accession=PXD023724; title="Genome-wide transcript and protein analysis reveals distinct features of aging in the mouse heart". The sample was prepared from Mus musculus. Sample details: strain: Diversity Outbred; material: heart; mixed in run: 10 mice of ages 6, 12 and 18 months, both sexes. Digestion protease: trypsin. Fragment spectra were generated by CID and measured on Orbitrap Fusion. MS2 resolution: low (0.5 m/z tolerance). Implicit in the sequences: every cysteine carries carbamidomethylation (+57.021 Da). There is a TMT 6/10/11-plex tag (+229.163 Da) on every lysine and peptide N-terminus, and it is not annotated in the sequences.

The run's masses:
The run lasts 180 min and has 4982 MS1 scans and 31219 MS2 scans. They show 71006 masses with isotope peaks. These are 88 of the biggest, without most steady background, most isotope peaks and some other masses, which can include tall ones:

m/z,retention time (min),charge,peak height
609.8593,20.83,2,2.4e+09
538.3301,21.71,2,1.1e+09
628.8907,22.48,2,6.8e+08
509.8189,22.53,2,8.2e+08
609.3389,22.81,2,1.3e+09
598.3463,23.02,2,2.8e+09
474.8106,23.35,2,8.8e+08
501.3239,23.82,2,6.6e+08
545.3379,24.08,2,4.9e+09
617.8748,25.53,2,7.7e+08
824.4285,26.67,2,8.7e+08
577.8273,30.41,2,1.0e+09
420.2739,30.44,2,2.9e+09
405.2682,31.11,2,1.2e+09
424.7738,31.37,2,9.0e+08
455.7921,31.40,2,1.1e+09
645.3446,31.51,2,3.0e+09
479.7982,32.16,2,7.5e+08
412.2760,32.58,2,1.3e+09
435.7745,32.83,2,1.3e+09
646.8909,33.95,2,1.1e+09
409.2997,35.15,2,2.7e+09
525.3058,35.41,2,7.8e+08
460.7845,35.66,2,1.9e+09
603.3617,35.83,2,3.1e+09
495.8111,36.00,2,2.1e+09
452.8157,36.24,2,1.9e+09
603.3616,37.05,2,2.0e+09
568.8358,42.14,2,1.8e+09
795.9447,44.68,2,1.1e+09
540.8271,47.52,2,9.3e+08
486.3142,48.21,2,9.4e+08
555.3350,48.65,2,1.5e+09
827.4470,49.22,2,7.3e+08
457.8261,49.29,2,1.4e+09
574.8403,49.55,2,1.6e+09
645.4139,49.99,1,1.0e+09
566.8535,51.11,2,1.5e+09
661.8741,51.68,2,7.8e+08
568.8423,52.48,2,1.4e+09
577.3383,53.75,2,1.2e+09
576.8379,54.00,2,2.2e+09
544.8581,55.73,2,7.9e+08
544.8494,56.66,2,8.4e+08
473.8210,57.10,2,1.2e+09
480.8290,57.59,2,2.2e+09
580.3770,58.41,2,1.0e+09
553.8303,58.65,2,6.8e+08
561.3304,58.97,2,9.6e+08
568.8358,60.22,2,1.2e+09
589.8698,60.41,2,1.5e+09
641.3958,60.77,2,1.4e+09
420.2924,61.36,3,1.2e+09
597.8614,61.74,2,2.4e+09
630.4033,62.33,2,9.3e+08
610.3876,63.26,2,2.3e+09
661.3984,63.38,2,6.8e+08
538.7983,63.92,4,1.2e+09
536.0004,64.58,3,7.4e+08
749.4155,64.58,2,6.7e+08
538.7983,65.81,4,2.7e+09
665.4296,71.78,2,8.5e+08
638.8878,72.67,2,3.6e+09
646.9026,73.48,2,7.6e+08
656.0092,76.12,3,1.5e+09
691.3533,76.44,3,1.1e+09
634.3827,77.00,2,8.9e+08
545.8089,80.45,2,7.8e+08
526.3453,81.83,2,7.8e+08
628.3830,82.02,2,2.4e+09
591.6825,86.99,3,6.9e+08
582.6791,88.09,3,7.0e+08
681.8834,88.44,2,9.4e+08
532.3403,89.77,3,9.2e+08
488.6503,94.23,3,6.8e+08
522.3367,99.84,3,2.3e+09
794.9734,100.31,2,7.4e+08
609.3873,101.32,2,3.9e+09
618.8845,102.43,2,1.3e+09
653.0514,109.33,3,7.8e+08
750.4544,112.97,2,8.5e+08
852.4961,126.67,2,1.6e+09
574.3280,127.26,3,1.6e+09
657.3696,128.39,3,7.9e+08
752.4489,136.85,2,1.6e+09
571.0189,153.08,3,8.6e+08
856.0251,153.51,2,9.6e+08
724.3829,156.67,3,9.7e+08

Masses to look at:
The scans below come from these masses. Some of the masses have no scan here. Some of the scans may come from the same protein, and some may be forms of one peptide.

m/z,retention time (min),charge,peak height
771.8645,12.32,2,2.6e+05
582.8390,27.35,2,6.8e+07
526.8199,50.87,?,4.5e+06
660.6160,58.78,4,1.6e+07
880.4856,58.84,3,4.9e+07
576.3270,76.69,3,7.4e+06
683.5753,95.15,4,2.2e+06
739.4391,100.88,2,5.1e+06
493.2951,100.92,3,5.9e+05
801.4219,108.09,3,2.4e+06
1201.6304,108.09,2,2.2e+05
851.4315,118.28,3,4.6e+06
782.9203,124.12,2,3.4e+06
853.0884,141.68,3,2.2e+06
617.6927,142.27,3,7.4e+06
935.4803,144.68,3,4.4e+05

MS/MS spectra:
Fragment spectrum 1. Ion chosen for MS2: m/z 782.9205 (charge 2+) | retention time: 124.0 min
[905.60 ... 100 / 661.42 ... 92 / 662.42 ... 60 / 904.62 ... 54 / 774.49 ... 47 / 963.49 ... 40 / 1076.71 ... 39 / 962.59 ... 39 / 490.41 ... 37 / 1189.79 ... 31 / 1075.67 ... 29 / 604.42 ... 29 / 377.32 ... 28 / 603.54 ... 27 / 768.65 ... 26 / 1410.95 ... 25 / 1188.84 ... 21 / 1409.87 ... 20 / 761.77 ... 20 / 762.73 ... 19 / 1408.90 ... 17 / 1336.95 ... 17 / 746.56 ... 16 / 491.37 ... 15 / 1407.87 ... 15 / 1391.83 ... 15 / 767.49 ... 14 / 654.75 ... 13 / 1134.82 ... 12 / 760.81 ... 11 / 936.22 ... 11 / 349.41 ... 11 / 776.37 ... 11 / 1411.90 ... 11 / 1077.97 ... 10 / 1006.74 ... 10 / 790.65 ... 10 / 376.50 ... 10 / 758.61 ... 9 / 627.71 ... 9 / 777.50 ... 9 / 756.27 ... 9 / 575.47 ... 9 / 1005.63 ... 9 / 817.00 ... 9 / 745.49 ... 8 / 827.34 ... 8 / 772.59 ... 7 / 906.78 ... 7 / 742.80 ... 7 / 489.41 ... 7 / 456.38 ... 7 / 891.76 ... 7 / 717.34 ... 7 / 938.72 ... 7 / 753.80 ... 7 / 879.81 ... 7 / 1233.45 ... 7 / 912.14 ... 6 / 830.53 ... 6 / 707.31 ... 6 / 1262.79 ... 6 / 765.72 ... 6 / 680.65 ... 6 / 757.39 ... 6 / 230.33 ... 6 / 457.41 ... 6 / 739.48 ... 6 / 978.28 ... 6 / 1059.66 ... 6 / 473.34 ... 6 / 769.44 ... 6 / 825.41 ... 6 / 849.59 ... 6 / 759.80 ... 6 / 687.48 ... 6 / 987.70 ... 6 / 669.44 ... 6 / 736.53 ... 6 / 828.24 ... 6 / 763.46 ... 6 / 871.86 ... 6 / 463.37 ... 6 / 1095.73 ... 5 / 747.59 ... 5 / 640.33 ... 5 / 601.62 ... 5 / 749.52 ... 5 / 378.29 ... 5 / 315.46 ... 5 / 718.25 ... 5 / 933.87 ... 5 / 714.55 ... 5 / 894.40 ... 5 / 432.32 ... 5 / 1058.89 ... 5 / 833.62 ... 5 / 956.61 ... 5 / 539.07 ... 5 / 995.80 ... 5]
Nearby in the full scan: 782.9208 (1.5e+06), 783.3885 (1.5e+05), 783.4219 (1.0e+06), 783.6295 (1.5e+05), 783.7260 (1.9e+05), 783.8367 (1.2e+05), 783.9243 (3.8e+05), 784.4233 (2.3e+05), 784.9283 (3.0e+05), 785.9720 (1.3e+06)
Explained peaks:
a1	349.41
b1	377.32
b1 isotope	378.29
y3	432.32
y4	489.41
b2	490.41
b2 isotope	491.37
a3	575.47
b3	603.54
y6	661.42
y7	776.37
b5	904.62
y8	962.59
b6-H2O	987.70
b6	1005.63
y9	1075.67
b7	1076.71
y10	1188.84
Proposed sequence: FLIWDTAGQER - 0.99
Protein: Ras-related protein Rab-22A (Rab22a, P35285) (or a close relative)

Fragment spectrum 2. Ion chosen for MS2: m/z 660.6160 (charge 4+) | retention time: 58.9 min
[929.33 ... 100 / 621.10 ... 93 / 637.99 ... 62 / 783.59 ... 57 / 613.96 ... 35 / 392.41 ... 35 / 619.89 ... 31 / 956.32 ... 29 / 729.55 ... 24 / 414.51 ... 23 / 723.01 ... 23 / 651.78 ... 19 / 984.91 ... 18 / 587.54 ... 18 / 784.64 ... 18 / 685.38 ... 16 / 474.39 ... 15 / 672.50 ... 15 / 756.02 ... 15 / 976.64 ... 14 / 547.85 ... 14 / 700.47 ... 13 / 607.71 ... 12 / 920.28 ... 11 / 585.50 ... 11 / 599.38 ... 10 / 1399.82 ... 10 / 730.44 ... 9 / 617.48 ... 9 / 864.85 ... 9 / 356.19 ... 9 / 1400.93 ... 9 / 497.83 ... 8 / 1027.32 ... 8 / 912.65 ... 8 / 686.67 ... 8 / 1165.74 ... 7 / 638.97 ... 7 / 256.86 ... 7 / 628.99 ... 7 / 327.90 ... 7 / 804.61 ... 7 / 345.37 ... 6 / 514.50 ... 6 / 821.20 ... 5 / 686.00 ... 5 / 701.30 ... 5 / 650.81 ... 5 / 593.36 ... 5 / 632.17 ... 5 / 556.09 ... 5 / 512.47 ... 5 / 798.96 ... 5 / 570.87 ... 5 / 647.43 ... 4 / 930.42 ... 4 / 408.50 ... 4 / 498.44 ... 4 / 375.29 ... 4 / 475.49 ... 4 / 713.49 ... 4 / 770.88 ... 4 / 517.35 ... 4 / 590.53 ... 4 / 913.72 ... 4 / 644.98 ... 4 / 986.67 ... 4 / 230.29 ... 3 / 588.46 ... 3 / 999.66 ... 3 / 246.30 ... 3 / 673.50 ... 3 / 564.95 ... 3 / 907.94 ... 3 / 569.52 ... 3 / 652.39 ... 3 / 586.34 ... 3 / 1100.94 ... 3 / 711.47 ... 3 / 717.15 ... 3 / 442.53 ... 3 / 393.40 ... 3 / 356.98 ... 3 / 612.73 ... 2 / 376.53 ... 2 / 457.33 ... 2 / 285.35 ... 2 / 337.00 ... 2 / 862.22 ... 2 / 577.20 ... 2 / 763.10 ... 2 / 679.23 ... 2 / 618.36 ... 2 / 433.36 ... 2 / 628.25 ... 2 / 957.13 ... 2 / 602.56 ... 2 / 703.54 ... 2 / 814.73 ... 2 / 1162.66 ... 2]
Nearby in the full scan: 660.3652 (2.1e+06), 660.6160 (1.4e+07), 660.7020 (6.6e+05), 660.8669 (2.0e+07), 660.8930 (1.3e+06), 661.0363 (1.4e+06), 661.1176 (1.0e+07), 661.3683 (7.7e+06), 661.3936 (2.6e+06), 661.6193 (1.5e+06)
Explained peaks:
y2	246.30
y3	375.29
y7^2+	392.41
y4	474.39
y4 isotope	475.49
b3	514.50
y5-H2O	569.52
b4	585.50
b4 isotope	586.34
y5	587.54
y5 isotope	588.46
b9^2+	621.10
y16^3+	637.99
y12^2+	651.78
b5	672.50
b5 isotope	673.50
y6	686.67
y13^2+	700.47
b6-H2O	711.47
b6	729.55
b6 isotope	730.44
y7	783.59
y7 isotope	784.64
b13^2+	821.20
b14^2+	864.85
y8	912.65
y8 isotope	913.72
b15-H2O^2+	920.28
b15^2+	929.33
y16^2+	956.32
y17^2+	984.91
y9	999.66
b17^2+	1027.32
y13	1399.82
y13 isotope	1400.93
Proposed sequence: AVNASGPGKPSDTSEPVLVEAR - 0.99
Protein: Myomesin 2 (Myom2, Q14BI5)

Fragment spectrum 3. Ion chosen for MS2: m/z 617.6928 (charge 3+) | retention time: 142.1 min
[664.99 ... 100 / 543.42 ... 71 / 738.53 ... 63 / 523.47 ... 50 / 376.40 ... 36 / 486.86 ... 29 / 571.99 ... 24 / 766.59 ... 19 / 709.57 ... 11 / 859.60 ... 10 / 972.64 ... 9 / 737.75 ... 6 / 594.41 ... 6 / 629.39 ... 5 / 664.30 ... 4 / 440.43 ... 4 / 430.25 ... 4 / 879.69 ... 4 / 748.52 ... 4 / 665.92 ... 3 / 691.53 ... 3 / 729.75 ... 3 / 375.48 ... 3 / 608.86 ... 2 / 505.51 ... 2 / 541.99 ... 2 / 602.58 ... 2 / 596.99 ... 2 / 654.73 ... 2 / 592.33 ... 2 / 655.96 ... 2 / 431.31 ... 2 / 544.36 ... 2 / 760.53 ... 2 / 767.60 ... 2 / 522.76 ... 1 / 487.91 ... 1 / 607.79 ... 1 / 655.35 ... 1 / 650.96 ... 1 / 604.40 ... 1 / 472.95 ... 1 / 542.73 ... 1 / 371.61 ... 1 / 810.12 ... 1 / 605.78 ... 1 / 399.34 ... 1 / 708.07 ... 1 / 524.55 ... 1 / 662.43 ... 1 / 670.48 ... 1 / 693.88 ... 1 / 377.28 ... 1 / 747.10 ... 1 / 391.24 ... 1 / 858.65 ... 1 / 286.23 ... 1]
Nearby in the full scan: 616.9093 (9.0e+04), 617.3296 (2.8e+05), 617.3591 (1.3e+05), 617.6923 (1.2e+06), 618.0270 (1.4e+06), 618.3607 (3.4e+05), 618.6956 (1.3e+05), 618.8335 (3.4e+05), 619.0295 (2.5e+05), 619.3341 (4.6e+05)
Explained peaks:
y1	376.40
y1 isotope	377.28
y6^2+	440.43
b7^2+	486.86
y2-H2O	505.51
y2	523.47
y2 isotope	524.55
b8^2+	543.42
b9^2+	571.99
y3	594.41
b11^2+	664.99
y4-H2O	691.53
y4	709.57
b12^2+	738.53
y5-H2O	748.52
y5	766.59
y5 isotope	767.60
b6	859.60
y6	879.69
b7	972.64
Proposed sequence: N[Deamidated]QSSLVLIGDAFK - 0.80 or NQ[Deamidated]SSLVLIGDAFK - 0.15
Positional isomers that this scan does not fully resolve.
Protein: Myomesin 2 (Myom2, Q14BI5)

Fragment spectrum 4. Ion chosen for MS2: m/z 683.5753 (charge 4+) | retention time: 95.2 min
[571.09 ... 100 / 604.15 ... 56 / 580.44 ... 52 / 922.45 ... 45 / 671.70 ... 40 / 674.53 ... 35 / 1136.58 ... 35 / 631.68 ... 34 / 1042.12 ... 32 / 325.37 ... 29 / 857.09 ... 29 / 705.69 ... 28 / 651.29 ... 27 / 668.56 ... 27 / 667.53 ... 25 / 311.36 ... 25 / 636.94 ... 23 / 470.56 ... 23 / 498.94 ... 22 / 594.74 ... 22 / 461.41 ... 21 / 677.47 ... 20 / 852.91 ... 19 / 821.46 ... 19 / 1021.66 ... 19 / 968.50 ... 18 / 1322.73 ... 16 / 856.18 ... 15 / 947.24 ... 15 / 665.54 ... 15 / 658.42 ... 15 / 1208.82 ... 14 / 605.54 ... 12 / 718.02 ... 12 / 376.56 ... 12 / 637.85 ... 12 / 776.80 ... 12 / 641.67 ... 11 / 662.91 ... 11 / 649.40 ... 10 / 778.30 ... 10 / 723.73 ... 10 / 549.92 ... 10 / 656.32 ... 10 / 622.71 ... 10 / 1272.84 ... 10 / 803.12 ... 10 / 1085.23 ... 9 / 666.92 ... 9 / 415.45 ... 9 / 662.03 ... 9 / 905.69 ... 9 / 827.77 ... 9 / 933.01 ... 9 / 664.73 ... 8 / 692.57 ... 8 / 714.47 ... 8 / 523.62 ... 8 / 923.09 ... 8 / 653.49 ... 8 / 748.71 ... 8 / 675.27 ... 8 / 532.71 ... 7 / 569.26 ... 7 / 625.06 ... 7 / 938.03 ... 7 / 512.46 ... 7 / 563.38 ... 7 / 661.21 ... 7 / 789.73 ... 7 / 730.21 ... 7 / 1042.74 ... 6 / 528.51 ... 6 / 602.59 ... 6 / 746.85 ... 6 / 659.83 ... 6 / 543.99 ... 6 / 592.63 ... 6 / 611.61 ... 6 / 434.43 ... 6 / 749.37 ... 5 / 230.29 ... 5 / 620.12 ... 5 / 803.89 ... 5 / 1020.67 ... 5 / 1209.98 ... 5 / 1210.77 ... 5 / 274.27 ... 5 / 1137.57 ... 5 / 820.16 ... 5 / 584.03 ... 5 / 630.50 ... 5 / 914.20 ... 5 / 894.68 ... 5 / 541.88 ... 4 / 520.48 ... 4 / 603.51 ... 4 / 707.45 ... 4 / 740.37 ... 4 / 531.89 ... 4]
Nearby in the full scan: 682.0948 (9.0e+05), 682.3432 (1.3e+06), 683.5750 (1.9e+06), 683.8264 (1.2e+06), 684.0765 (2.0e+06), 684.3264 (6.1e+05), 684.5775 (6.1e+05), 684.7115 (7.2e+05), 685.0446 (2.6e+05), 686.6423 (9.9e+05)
Explained peaks:
y2	274.27
b4^2+	325.37
b2	415.45
b6^2+	434.43
b7^2+	498.94
b3	512.46
y4	563.38
b12^3+	571.09
b8^2+	580.44
b13^3+	604.15
y14^3+	622.71
b9^2+	636.94
b4	649.40
y10^2+	662.03
y5	692.57
b10^2+	705.69
y6	821.46
b12^2+	856.18
b13^2+	905.69
y7	922.45
y14^2+	933.01
b14-H2O^2+	947.24
y15^2+ or a7	968.50
b15^2+	1020.67
y8	1021.66
y16^2+	1042.12
b16^2+	1085.23
y9	1136.58
y9 isotope	1137.57
b9	1272.84
y10	1322.73
Proposed sequence: QGPHFAEYLHWDVTEECEVR - 0.99
Protein: Myomesin 2 (Myom2, Q14BI5)

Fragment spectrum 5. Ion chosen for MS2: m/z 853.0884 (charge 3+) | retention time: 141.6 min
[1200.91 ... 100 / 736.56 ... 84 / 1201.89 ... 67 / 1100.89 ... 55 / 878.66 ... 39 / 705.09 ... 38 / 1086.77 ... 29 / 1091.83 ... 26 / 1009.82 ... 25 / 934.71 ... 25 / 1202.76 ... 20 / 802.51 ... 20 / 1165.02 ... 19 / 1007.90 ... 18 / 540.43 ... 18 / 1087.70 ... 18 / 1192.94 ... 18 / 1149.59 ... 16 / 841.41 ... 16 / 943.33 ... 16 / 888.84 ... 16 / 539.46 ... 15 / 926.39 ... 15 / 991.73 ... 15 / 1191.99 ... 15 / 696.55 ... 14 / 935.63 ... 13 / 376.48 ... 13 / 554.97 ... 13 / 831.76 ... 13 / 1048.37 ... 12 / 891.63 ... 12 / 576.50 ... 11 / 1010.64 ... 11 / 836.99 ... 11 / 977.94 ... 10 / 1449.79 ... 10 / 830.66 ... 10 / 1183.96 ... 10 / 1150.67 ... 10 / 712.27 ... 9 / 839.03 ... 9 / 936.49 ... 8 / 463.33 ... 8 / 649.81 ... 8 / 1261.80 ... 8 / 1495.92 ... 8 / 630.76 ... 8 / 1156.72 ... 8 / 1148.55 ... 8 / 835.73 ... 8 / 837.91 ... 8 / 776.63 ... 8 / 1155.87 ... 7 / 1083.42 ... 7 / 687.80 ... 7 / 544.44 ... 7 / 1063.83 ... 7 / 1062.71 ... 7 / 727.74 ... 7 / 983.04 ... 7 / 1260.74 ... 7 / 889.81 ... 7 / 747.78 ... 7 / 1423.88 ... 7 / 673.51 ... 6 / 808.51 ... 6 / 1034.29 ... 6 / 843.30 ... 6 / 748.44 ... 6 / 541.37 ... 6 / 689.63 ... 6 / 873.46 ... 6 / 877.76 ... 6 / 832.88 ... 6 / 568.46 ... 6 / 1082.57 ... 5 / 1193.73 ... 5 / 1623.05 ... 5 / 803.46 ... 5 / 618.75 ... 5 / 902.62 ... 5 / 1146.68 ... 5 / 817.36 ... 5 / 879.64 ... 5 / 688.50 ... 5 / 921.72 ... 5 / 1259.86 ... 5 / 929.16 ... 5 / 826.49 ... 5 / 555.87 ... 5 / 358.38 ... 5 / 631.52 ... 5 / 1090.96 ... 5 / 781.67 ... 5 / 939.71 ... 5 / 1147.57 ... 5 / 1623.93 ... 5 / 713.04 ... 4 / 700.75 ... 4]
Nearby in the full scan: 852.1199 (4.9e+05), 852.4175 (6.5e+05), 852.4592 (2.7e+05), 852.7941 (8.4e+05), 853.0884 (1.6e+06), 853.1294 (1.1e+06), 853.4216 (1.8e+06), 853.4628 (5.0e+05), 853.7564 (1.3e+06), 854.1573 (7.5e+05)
Explained peaks:
y1	376.48
y2	463.33
b3	544.44
y3	576.50
b4	673.51
y4	689.63
y10^2+	705.09
b11^2+	736.56
y5	776.63
b5	802.51
b5 isotope	803.46
y12^2+	843.30
b6	873.46
y13^2+	878.66
b13^2+	891.63
y6-H2O	921.72
y6	939.71
y14^2+	943.33
b15^2+	991.73
y15^2+	1007.90
b16^2+	1048.37
y7	1086.77
y7 isotope	1087.70
b17^2+ or y17-H2O^2+	1091.83
y17^2+	1100.89
b8	1149.59
b8 isotope	1150.67
Proposed sequence: QGEEEAFEQGDFYSLLSK plus a sodium ion in place of a proton (+21.982 Da), site not determined - 0.90
Protein: Peptidyl-glycine alpha-amidating monooxygenase (Pam, P97467)

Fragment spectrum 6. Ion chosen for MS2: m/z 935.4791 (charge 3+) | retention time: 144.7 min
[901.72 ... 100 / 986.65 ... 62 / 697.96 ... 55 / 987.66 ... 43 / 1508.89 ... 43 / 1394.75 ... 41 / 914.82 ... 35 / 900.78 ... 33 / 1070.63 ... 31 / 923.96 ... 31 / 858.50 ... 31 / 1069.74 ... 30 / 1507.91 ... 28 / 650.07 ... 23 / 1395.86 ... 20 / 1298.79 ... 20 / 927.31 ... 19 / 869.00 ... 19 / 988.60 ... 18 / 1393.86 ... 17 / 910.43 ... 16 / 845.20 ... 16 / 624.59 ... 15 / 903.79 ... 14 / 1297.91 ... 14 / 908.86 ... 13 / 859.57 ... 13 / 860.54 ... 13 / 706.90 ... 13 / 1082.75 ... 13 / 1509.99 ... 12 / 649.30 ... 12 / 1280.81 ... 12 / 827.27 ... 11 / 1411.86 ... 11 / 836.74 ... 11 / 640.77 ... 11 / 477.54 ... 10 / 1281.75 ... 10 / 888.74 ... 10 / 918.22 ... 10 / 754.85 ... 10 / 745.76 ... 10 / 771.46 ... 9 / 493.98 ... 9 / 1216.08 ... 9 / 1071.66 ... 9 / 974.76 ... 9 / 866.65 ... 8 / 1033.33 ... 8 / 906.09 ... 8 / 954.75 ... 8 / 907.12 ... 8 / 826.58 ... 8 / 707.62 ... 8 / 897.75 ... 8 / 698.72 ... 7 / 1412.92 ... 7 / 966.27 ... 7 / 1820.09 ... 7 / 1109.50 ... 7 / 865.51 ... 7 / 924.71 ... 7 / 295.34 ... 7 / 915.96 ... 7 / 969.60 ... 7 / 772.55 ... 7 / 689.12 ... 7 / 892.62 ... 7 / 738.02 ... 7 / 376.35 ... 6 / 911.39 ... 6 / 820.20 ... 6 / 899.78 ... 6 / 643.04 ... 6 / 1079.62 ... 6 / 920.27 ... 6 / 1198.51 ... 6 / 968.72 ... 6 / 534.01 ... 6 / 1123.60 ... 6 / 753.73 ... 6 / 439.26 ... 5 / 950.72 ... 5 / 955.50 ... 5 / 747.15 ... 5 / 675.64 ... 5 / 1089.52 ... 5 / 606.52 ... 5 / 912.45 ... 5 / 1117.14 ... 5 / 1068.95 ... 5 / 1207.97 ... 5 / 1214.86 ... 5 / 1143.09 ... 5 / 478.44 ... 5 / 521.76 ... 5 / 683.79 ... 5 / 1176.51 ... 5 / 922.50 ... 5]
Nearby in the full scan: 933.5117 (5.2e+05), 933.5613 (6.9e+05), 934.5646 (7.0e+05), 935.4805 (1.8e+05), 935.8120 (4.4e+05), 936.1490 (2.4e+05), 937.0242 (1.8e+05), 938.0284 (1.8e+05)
Explained peaks:
y1	376.35
y2	477.54
y7^2+	493.98
y3-H2O	606.52
y3	624.59
b11-H2O^2+	745.76
b11^2+ or y12-NH3^2+	754.85
y4	771.46
y13^2+	820.20
y5	858.50
y5 isotope	859.57
b14^2+	910.43
b6	954.75
y7-H2O	968.72
y7-NH3	969.60
y7	986.65
y7 isotope	987.66
b7	1069.74
y20^2+	1214.86
b9 or y10-NH3	1280.81
y10	1297.91
b10	1393.86
y11	1411.86
y11 isotope	1412.92
b11	1507.91
Proposed sequence: FVEDSFDPNINPTIGASFM[Oxidation]TK - 0.99
Protein: Ras-related protein Rab-22A (Rab22a, P35285)

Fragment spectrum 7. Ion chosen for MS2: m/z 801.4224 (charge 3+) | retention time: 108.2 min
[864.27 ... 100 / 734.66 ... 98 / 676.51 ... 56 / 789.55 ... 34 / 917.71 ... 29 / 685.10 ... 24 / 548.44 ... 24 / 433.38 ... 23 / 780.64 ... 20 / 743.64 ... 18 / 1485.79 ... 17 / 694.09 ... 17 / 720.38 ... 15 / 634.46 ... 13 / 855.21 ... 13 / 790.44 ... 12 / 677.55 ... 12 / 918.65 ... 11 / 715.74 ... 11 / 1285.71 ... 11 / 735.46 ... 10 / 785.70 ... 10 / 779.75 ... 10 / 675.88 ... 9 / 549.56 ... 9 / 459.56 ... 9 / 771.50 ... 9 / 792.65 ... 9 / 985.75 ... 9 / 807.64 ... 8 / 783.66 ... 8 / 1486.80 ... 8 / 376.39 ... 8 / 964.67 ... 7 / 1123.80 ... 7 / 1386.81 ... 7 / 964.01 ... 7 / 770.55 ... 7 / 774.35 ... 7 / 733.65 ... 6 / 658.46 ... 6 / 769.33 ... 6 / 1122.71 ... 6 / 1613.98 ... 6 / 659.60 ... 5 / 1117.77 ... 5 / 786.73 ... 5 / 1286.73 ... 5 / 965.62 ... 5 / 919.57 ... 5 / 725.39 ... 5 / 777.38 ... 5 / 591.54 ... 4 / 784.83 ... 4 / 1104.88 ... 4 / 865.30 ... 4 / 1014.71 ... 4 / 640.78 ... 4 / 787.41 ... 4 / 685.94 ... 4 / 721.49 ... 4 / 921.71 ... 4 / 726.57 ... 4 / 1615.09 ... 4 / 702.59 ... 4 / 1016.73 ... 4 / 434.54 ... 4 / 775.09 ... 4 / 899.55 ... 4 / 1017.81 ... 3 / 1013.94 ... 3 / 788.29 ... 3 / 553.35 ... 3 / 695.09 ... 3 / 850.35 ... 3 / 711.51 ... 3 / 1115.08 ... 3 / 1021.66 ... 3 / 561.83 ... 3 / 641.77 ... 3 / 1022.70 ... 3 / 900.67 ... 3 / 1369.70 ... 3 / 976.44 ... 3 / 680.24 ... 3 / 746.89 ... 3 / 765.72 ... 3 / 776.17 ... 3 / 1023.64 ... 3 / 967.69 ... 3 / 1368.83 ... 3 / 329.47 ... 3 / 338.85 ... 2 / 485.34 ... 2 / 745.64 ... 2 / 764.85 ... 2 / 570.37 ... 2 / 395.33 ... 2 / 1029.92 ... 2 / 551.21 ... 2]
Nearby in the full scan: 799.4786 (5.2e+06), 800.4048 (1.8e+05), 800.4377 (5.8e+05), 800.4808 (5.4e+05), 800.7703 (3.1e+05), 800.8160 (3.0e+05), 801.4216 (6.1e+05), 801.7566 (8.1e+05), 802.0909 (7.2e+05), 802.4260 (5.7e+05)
Explained peaks:
y1	376.39
y5^2+	395.33
y2	433.38
y2 isotope	434.54
y6^2+	459.56
y3	548.44
y3 isotope	549.56
b8^2+	561.83
b3	591.54
b9-H2O^2+	634.46
y4-H2O	658.46
y4	676.51
y4 isotope	677.55
b10-H2O^2+	685.10
b10^2+	694.09
b4 or y11^2+	720.38
b11-H2O^2+	734.66
b11^2+	743.64
y5-H2O	771.50
y5	789.55
y5 isotope	790.44
b12^2+	807.64
b13-H2O^2+	855.21
b13^2+	864.27
y6-H2O	899.55
y6	917.71
y6 isotope	918.65
b6	964.67
b6 isotope	965.62
b15^2+	985.75
y7	1016.73
b7	1021.66
y8	1117.77
b8	1122.71
b9	1285.71
b9 isotope	1286.73
b10-NH3	1369.70
b10	1386.81
b11	1485.79
b11 isotope	1486.80
b12	1613.98
b12 isotope	1615.09
Proposed sequence: FTIEN[Deamidated]EGTYTVQIQDGK - 0.90
Protein: Myomesin 2 (Myom2, Q14BI5)

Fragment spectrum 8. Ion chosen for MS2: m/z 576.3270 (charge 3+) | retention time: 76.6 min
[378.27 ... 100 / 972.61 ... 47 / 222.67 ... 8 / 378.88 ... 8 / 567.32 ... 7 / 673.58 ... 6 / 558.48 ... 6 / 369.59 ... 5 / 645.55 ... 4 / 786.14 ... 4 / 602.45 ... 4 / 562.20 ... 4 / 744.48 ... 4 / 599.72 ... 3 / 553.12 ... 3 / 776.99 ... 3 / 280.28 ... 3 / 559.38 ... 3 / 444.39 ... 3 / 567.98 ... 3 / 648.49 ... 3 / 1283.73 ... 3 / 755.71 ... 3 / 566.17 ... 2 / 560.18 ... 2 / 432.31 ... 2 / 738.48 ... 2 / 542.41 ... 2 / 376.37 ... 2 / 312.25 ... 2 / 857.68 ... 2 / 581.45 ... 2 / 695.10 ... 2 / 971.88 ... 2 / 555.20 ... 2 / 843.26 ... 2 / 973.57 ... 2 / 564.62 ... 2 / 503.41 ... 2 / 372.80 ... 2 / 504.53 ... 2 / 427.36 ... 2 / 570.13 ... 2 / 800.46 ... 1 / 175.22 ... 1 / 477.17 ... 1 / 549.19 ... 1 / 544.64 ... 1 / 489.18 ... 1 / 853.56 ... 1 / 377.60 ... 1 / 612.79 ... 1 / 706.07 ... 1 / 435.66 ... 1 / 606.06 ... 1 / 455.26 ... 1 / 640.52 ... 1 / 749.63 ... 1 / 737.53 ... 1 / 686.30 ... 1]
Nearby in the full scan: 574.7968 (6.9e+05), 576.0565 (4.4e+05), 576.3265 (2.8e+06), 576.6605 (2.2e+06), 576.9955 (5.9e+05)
Explained peaks:
y3^2+	222.67
y4^2+	280.28
y6^2+	378.27
b2	432.31
y3	444.39
y4-NH3	542.41
b4	602.45
a5	645.55
y12^2+	648.49
b5	673.58
y6-NH3	738.48
b6	744.48
b13^2+	776.99
b7	857.68
b8	972.61
b8 isotope	973.57
b11	1283.73
Proposed sequence: SDAVAALDPVDLRR - 0.99
Protein: Myomesin 2 (Myom2, Q14BI5)

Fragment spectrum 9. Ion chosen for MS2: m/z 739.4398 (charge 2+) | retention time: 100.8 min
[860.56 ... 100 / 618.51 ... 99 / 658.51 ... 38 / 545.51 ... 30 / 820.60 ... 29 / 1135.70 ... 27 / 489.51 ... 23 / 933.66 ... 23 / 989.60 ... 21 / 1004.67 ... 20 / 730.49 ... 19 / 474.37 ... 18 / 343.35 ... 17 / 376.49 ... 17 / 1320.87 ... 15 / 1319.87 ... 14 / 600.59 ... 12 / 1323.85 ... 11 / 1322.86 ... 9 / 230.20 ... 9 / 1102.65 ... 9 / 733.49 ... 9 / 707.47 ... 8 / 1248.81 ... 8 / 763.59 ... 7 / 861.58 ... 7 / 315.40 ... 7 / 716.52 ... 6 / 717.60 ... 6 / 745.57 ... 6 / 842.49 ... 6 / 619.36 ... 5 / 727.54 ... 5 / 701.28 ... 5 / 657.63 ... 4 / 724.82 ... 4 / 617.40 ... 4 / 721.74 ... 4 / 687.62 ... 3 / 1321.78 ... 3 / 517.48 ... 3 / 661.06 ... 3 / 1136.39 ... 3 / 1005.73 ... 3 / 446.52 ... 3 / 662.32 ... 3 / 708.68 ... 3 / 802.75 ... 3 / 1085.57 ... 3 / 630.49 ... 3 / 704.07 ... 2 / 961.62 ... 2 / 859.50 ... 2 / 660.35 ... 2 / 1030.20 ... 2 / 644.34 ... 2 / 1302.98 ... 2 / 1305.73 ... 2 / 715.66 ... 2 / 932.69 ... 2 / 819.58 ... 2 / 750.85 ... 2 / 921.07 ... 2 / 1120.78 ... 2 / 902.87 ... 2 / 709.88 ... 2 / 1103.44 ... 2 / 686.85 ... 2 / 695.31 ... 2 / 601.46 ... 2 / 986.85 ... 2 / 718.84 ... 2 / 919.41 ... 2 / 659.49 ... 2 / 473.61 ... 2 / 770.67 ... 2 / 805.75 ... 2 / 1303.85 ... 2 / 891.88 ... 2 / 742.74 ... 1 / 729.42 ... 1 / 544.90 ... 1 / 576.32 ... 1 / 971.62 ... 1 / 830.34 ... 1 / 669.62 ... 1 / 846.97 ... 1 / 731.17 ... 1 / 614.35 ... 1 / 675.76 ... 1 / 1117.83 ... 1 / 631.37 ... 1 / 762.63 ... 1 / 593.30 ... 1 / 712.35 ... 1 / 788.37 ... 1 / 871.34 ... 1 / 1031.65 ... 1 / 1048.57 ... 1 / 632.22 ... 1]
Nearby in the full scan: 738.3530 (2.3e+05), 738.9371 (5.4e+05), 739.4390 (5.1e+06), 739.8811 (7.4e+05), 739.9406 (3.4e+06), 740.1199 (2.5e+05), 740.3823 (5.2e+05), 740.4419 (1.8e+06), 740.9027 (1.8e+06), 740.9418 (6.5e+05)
Explained peaks:
a1	315.40
b1	343.35
y1	376.49
a2	446.52
b2	474.37
y2	489.51
a3	517.48
b3	545.51
y3	618.51
y3 isotope	619.36
a4	630.49
b4	658.51
b4 isotope	659.49
y4-NH3	716.52
b5-H2O	727.54
prec-H2O^2+	730.49
y4	733.49
b5	745.57
y5	820.60
b6-H2O	842.49
b6	860.56
b6 isotope	861.58
y6	933.66
a7	961.62
b7	989.60
y7	1004.67
y7 isotope	1005.73
b8-NH3	1085.57
b8	1102.65
y8	1135.70
Proposed sequence: LMALSN[Deamidated]EIK - 0.98
Protein: Myomesin 2 (Myom2, Q14BI5)

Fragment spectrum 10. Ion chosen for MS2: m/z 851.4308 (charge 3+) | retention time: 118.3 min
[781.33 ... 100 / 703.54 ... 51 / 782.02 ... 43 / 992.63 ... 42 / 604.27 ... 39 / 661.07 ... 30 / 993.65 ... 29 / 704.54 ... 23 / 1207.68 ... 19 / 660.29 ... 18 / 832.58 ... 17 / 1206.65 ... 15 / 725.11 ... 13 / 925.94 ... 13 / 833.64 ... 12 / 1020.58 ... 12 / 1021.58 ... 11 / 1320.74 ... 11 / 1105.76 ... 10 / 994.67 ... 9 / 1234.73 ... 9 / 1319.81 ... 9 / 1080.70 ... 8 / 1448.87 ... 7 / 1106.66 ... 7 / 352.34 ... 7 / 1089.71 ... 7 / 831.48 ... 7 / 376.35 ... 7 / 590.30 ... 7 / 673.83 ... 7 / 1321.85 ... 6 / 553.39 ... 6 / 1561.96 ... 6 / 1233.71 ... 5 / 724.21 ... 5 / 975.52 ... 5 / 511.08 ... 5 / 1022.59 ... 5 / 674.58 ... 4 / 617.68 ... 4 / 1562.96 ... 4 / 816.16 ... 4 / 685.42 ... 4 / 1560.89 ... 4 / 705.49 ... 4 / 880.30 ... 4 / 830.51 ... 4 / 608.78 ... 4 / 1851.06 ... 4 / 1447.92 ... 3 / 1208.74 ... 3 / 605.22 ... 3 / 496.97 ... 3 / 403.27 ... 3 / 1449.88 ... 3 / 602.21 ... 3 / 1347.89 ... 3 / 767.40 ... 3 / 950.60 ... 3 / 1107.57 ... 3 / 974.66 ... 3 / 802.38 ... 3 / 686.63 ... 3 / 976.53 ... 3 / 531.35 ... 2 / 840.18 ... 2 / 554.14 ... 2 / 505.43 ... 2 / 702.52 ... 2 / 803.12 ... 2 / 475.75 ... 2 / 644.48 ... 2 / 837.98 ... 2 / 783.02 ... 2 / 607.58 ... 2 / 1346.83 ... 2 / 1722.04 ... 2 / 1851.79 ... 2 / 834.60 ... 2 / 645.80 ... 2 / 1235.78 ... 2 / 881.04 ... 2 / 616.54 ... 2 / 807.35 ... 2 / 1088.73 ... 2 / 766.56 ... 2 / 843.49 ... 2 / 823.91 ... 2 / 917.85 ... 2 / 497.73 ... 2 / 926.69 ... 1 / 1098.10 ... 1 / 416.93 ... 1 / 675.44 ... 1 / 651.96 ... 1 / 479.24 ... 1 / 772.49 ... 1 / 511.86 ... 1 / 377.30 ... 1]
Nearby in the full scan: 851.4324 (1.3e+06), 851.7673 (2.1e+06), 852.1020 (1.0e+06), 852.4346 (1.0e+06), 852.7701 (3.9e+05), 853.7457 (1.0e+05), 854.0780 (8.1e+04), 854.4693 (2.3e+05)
Explained peaks:
y4^2+	352.34
y1	376.35
y1 isotope	377.30
y6^2+	496.97
y2	505.43
y7^2+	553.39
b9^2+	604.27
b10^2+	660.29
y4-H2O	685.42
y4	703.54
y4 isotope	704.54
b12^2+	781.33
y5	832.58
y6-NH3	975.52
y6-NH3 isotope	976.53
y6	992.63
y6 isotope	993.65
b8	1020.58
y7 or y17^2+	1105.76
b9	1206.65
y8	1233.71
b10	1319.81
y9	1346.83
b11	1447.92
b12	1560.89
Proposed sequence: IGGSEEM[Oxidation]AWLQICEPTEK - 0.99
Protein: Myomesin 2 (Myom2, Q14BI5)

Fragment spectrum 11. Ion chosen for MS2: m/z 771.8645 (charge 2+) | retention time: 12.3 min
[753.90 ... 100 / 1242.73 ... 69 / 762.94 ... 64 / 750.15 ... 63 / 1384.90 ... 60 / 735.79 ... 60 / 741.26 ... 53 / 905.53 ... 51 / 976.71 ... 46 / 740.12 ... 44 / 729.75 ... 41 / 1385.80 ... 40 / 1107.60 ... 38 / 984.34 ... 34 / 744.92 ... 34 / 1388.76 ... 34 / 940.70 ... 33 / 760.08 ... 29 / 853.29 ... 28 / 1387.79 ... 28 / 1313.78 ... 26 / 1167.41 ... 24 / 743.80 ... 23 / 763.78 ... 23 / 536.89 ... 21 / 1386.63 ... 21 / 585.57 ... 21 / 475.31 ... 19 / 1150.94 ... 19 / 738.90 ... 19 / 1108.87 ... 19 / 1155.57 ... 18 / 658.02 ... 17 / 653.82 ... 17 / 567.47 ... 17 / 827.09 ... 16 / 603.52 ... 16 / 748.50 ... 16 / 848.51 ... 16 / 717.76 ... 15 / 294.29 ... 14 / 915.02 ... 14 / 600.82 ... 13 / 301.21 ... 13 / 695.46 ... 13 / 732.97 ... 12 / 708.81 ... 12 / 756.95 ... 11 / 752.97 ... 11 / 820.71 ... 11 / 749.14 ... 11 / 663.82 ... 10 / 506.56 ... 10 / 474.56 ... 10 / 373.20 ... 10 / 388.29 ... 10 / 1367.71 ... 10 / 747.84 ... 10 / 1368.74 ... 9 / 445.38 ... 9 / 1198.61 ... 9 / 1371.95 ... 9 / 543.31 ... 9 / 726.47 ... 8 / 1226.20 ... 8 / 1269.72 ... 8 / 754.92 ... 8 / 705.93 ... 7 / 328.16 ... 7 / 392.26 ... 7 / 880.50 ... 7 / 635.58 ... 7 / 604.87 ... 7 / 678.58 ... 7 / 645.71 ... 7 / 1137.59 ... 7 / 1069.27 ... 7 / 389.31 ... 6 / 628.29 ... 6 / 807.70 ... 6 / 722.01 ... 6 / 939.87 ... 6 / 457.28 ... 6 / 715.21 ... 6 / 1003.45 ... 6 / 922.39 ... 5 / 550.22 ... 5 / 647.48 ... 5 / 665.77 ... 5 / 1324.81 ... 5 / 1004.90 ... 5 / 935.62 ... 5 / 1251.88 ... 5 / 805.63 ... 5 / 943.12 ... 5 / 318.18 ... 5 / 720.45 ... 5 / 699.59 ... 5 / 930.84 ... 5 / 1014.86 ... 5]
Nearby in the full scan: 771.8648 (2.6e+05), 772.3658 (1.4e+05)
Explained peaks:
b1	301.21
y2-NH3	318.18
b2	388.29
b3-H2O	457.28
b3	475.31
y4-NH3	550.22
y4	567.47
b4-H2O	585.57
b4	603.52
y6	695.46
y7-H2O	748.50
prec-H2O^2+	762.94
b7	848.51
y8	853.29
b8	905.53
y9-H2O	922.39
y9	940.70
b9	976.71
b10	1107.60
y11-H2O	1137.59
y11	1155.57
y12	1242.73
Proposed sequence: ASSQSSAGAMTCR - 0.99
Protein: Myomesin 2 (Myom2, Q14BI5)

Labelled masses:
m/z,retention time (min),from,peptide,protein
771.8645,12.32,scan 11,ASSQSSAGAMTCR,Myom2
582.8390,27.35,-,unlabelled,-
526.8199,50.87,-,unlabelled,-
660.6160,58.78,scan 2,AVNASGPGKPSDTSEPVLVEAR,Myom2
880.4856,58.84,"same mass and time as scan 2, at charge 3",AVNASGPGKPSDTSEPVLVEAR,Myom2
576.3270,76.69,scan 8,SDAVAALDPVDLRR,Myom2
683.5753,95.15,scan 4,QGPHFAEYLHWDVTEECEVR,Myom2
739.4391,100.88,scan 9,LMALSN[Deamidated]EIK,Myom2
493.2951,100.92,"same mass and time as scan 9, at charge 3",LMALSN[Deamidated]EIK,Myom2
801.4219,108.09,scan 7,FTIEN[Deamidated]EGTYTVQIQDGK,Myom2
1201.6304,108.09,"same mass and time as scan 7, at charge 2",FTIEN[Deamidated]EGTYTVQIQDGK,Myom2
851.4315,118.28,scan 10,IGGSEEM[Oxidation]AWLQICEPTEK,Myom2
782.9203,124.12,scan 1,FLIWDTAGQER,Rab22a (or a close relative)
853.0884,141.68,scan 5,"QGEEEAFEQGDFYSLLSK, carrying a sodium ion in place of a proton (+21.982 Da) at an undetermined site",Pam
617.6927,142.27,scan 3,N[Deamidated]QSSLVLIGDAFK (site uncertain),Myom2
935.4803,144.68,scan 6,FVEDSFDPNINPTIGASFM[Oxidation]TK,Rab22a

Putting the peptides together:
- Scans 1 and 6: 2 peptides of Ras-related protein Rab-22A (Rab22a, P35285). These scans cover residues 25-45 and 56-66 of its 194 residues. 1 of the peptides could also come from a close relative.
- Scans 2, 3, 4, 7, 8, 9, 10 and 11: 8 peptides of Myomesin 2 (Myom2, Q14BI5). These scans cover residues 57-69, 472-485, 889-910, 1004-1012, 1080-1096, 1099-1111, 1128-1147 and 1279-1296 of its 1463 residues.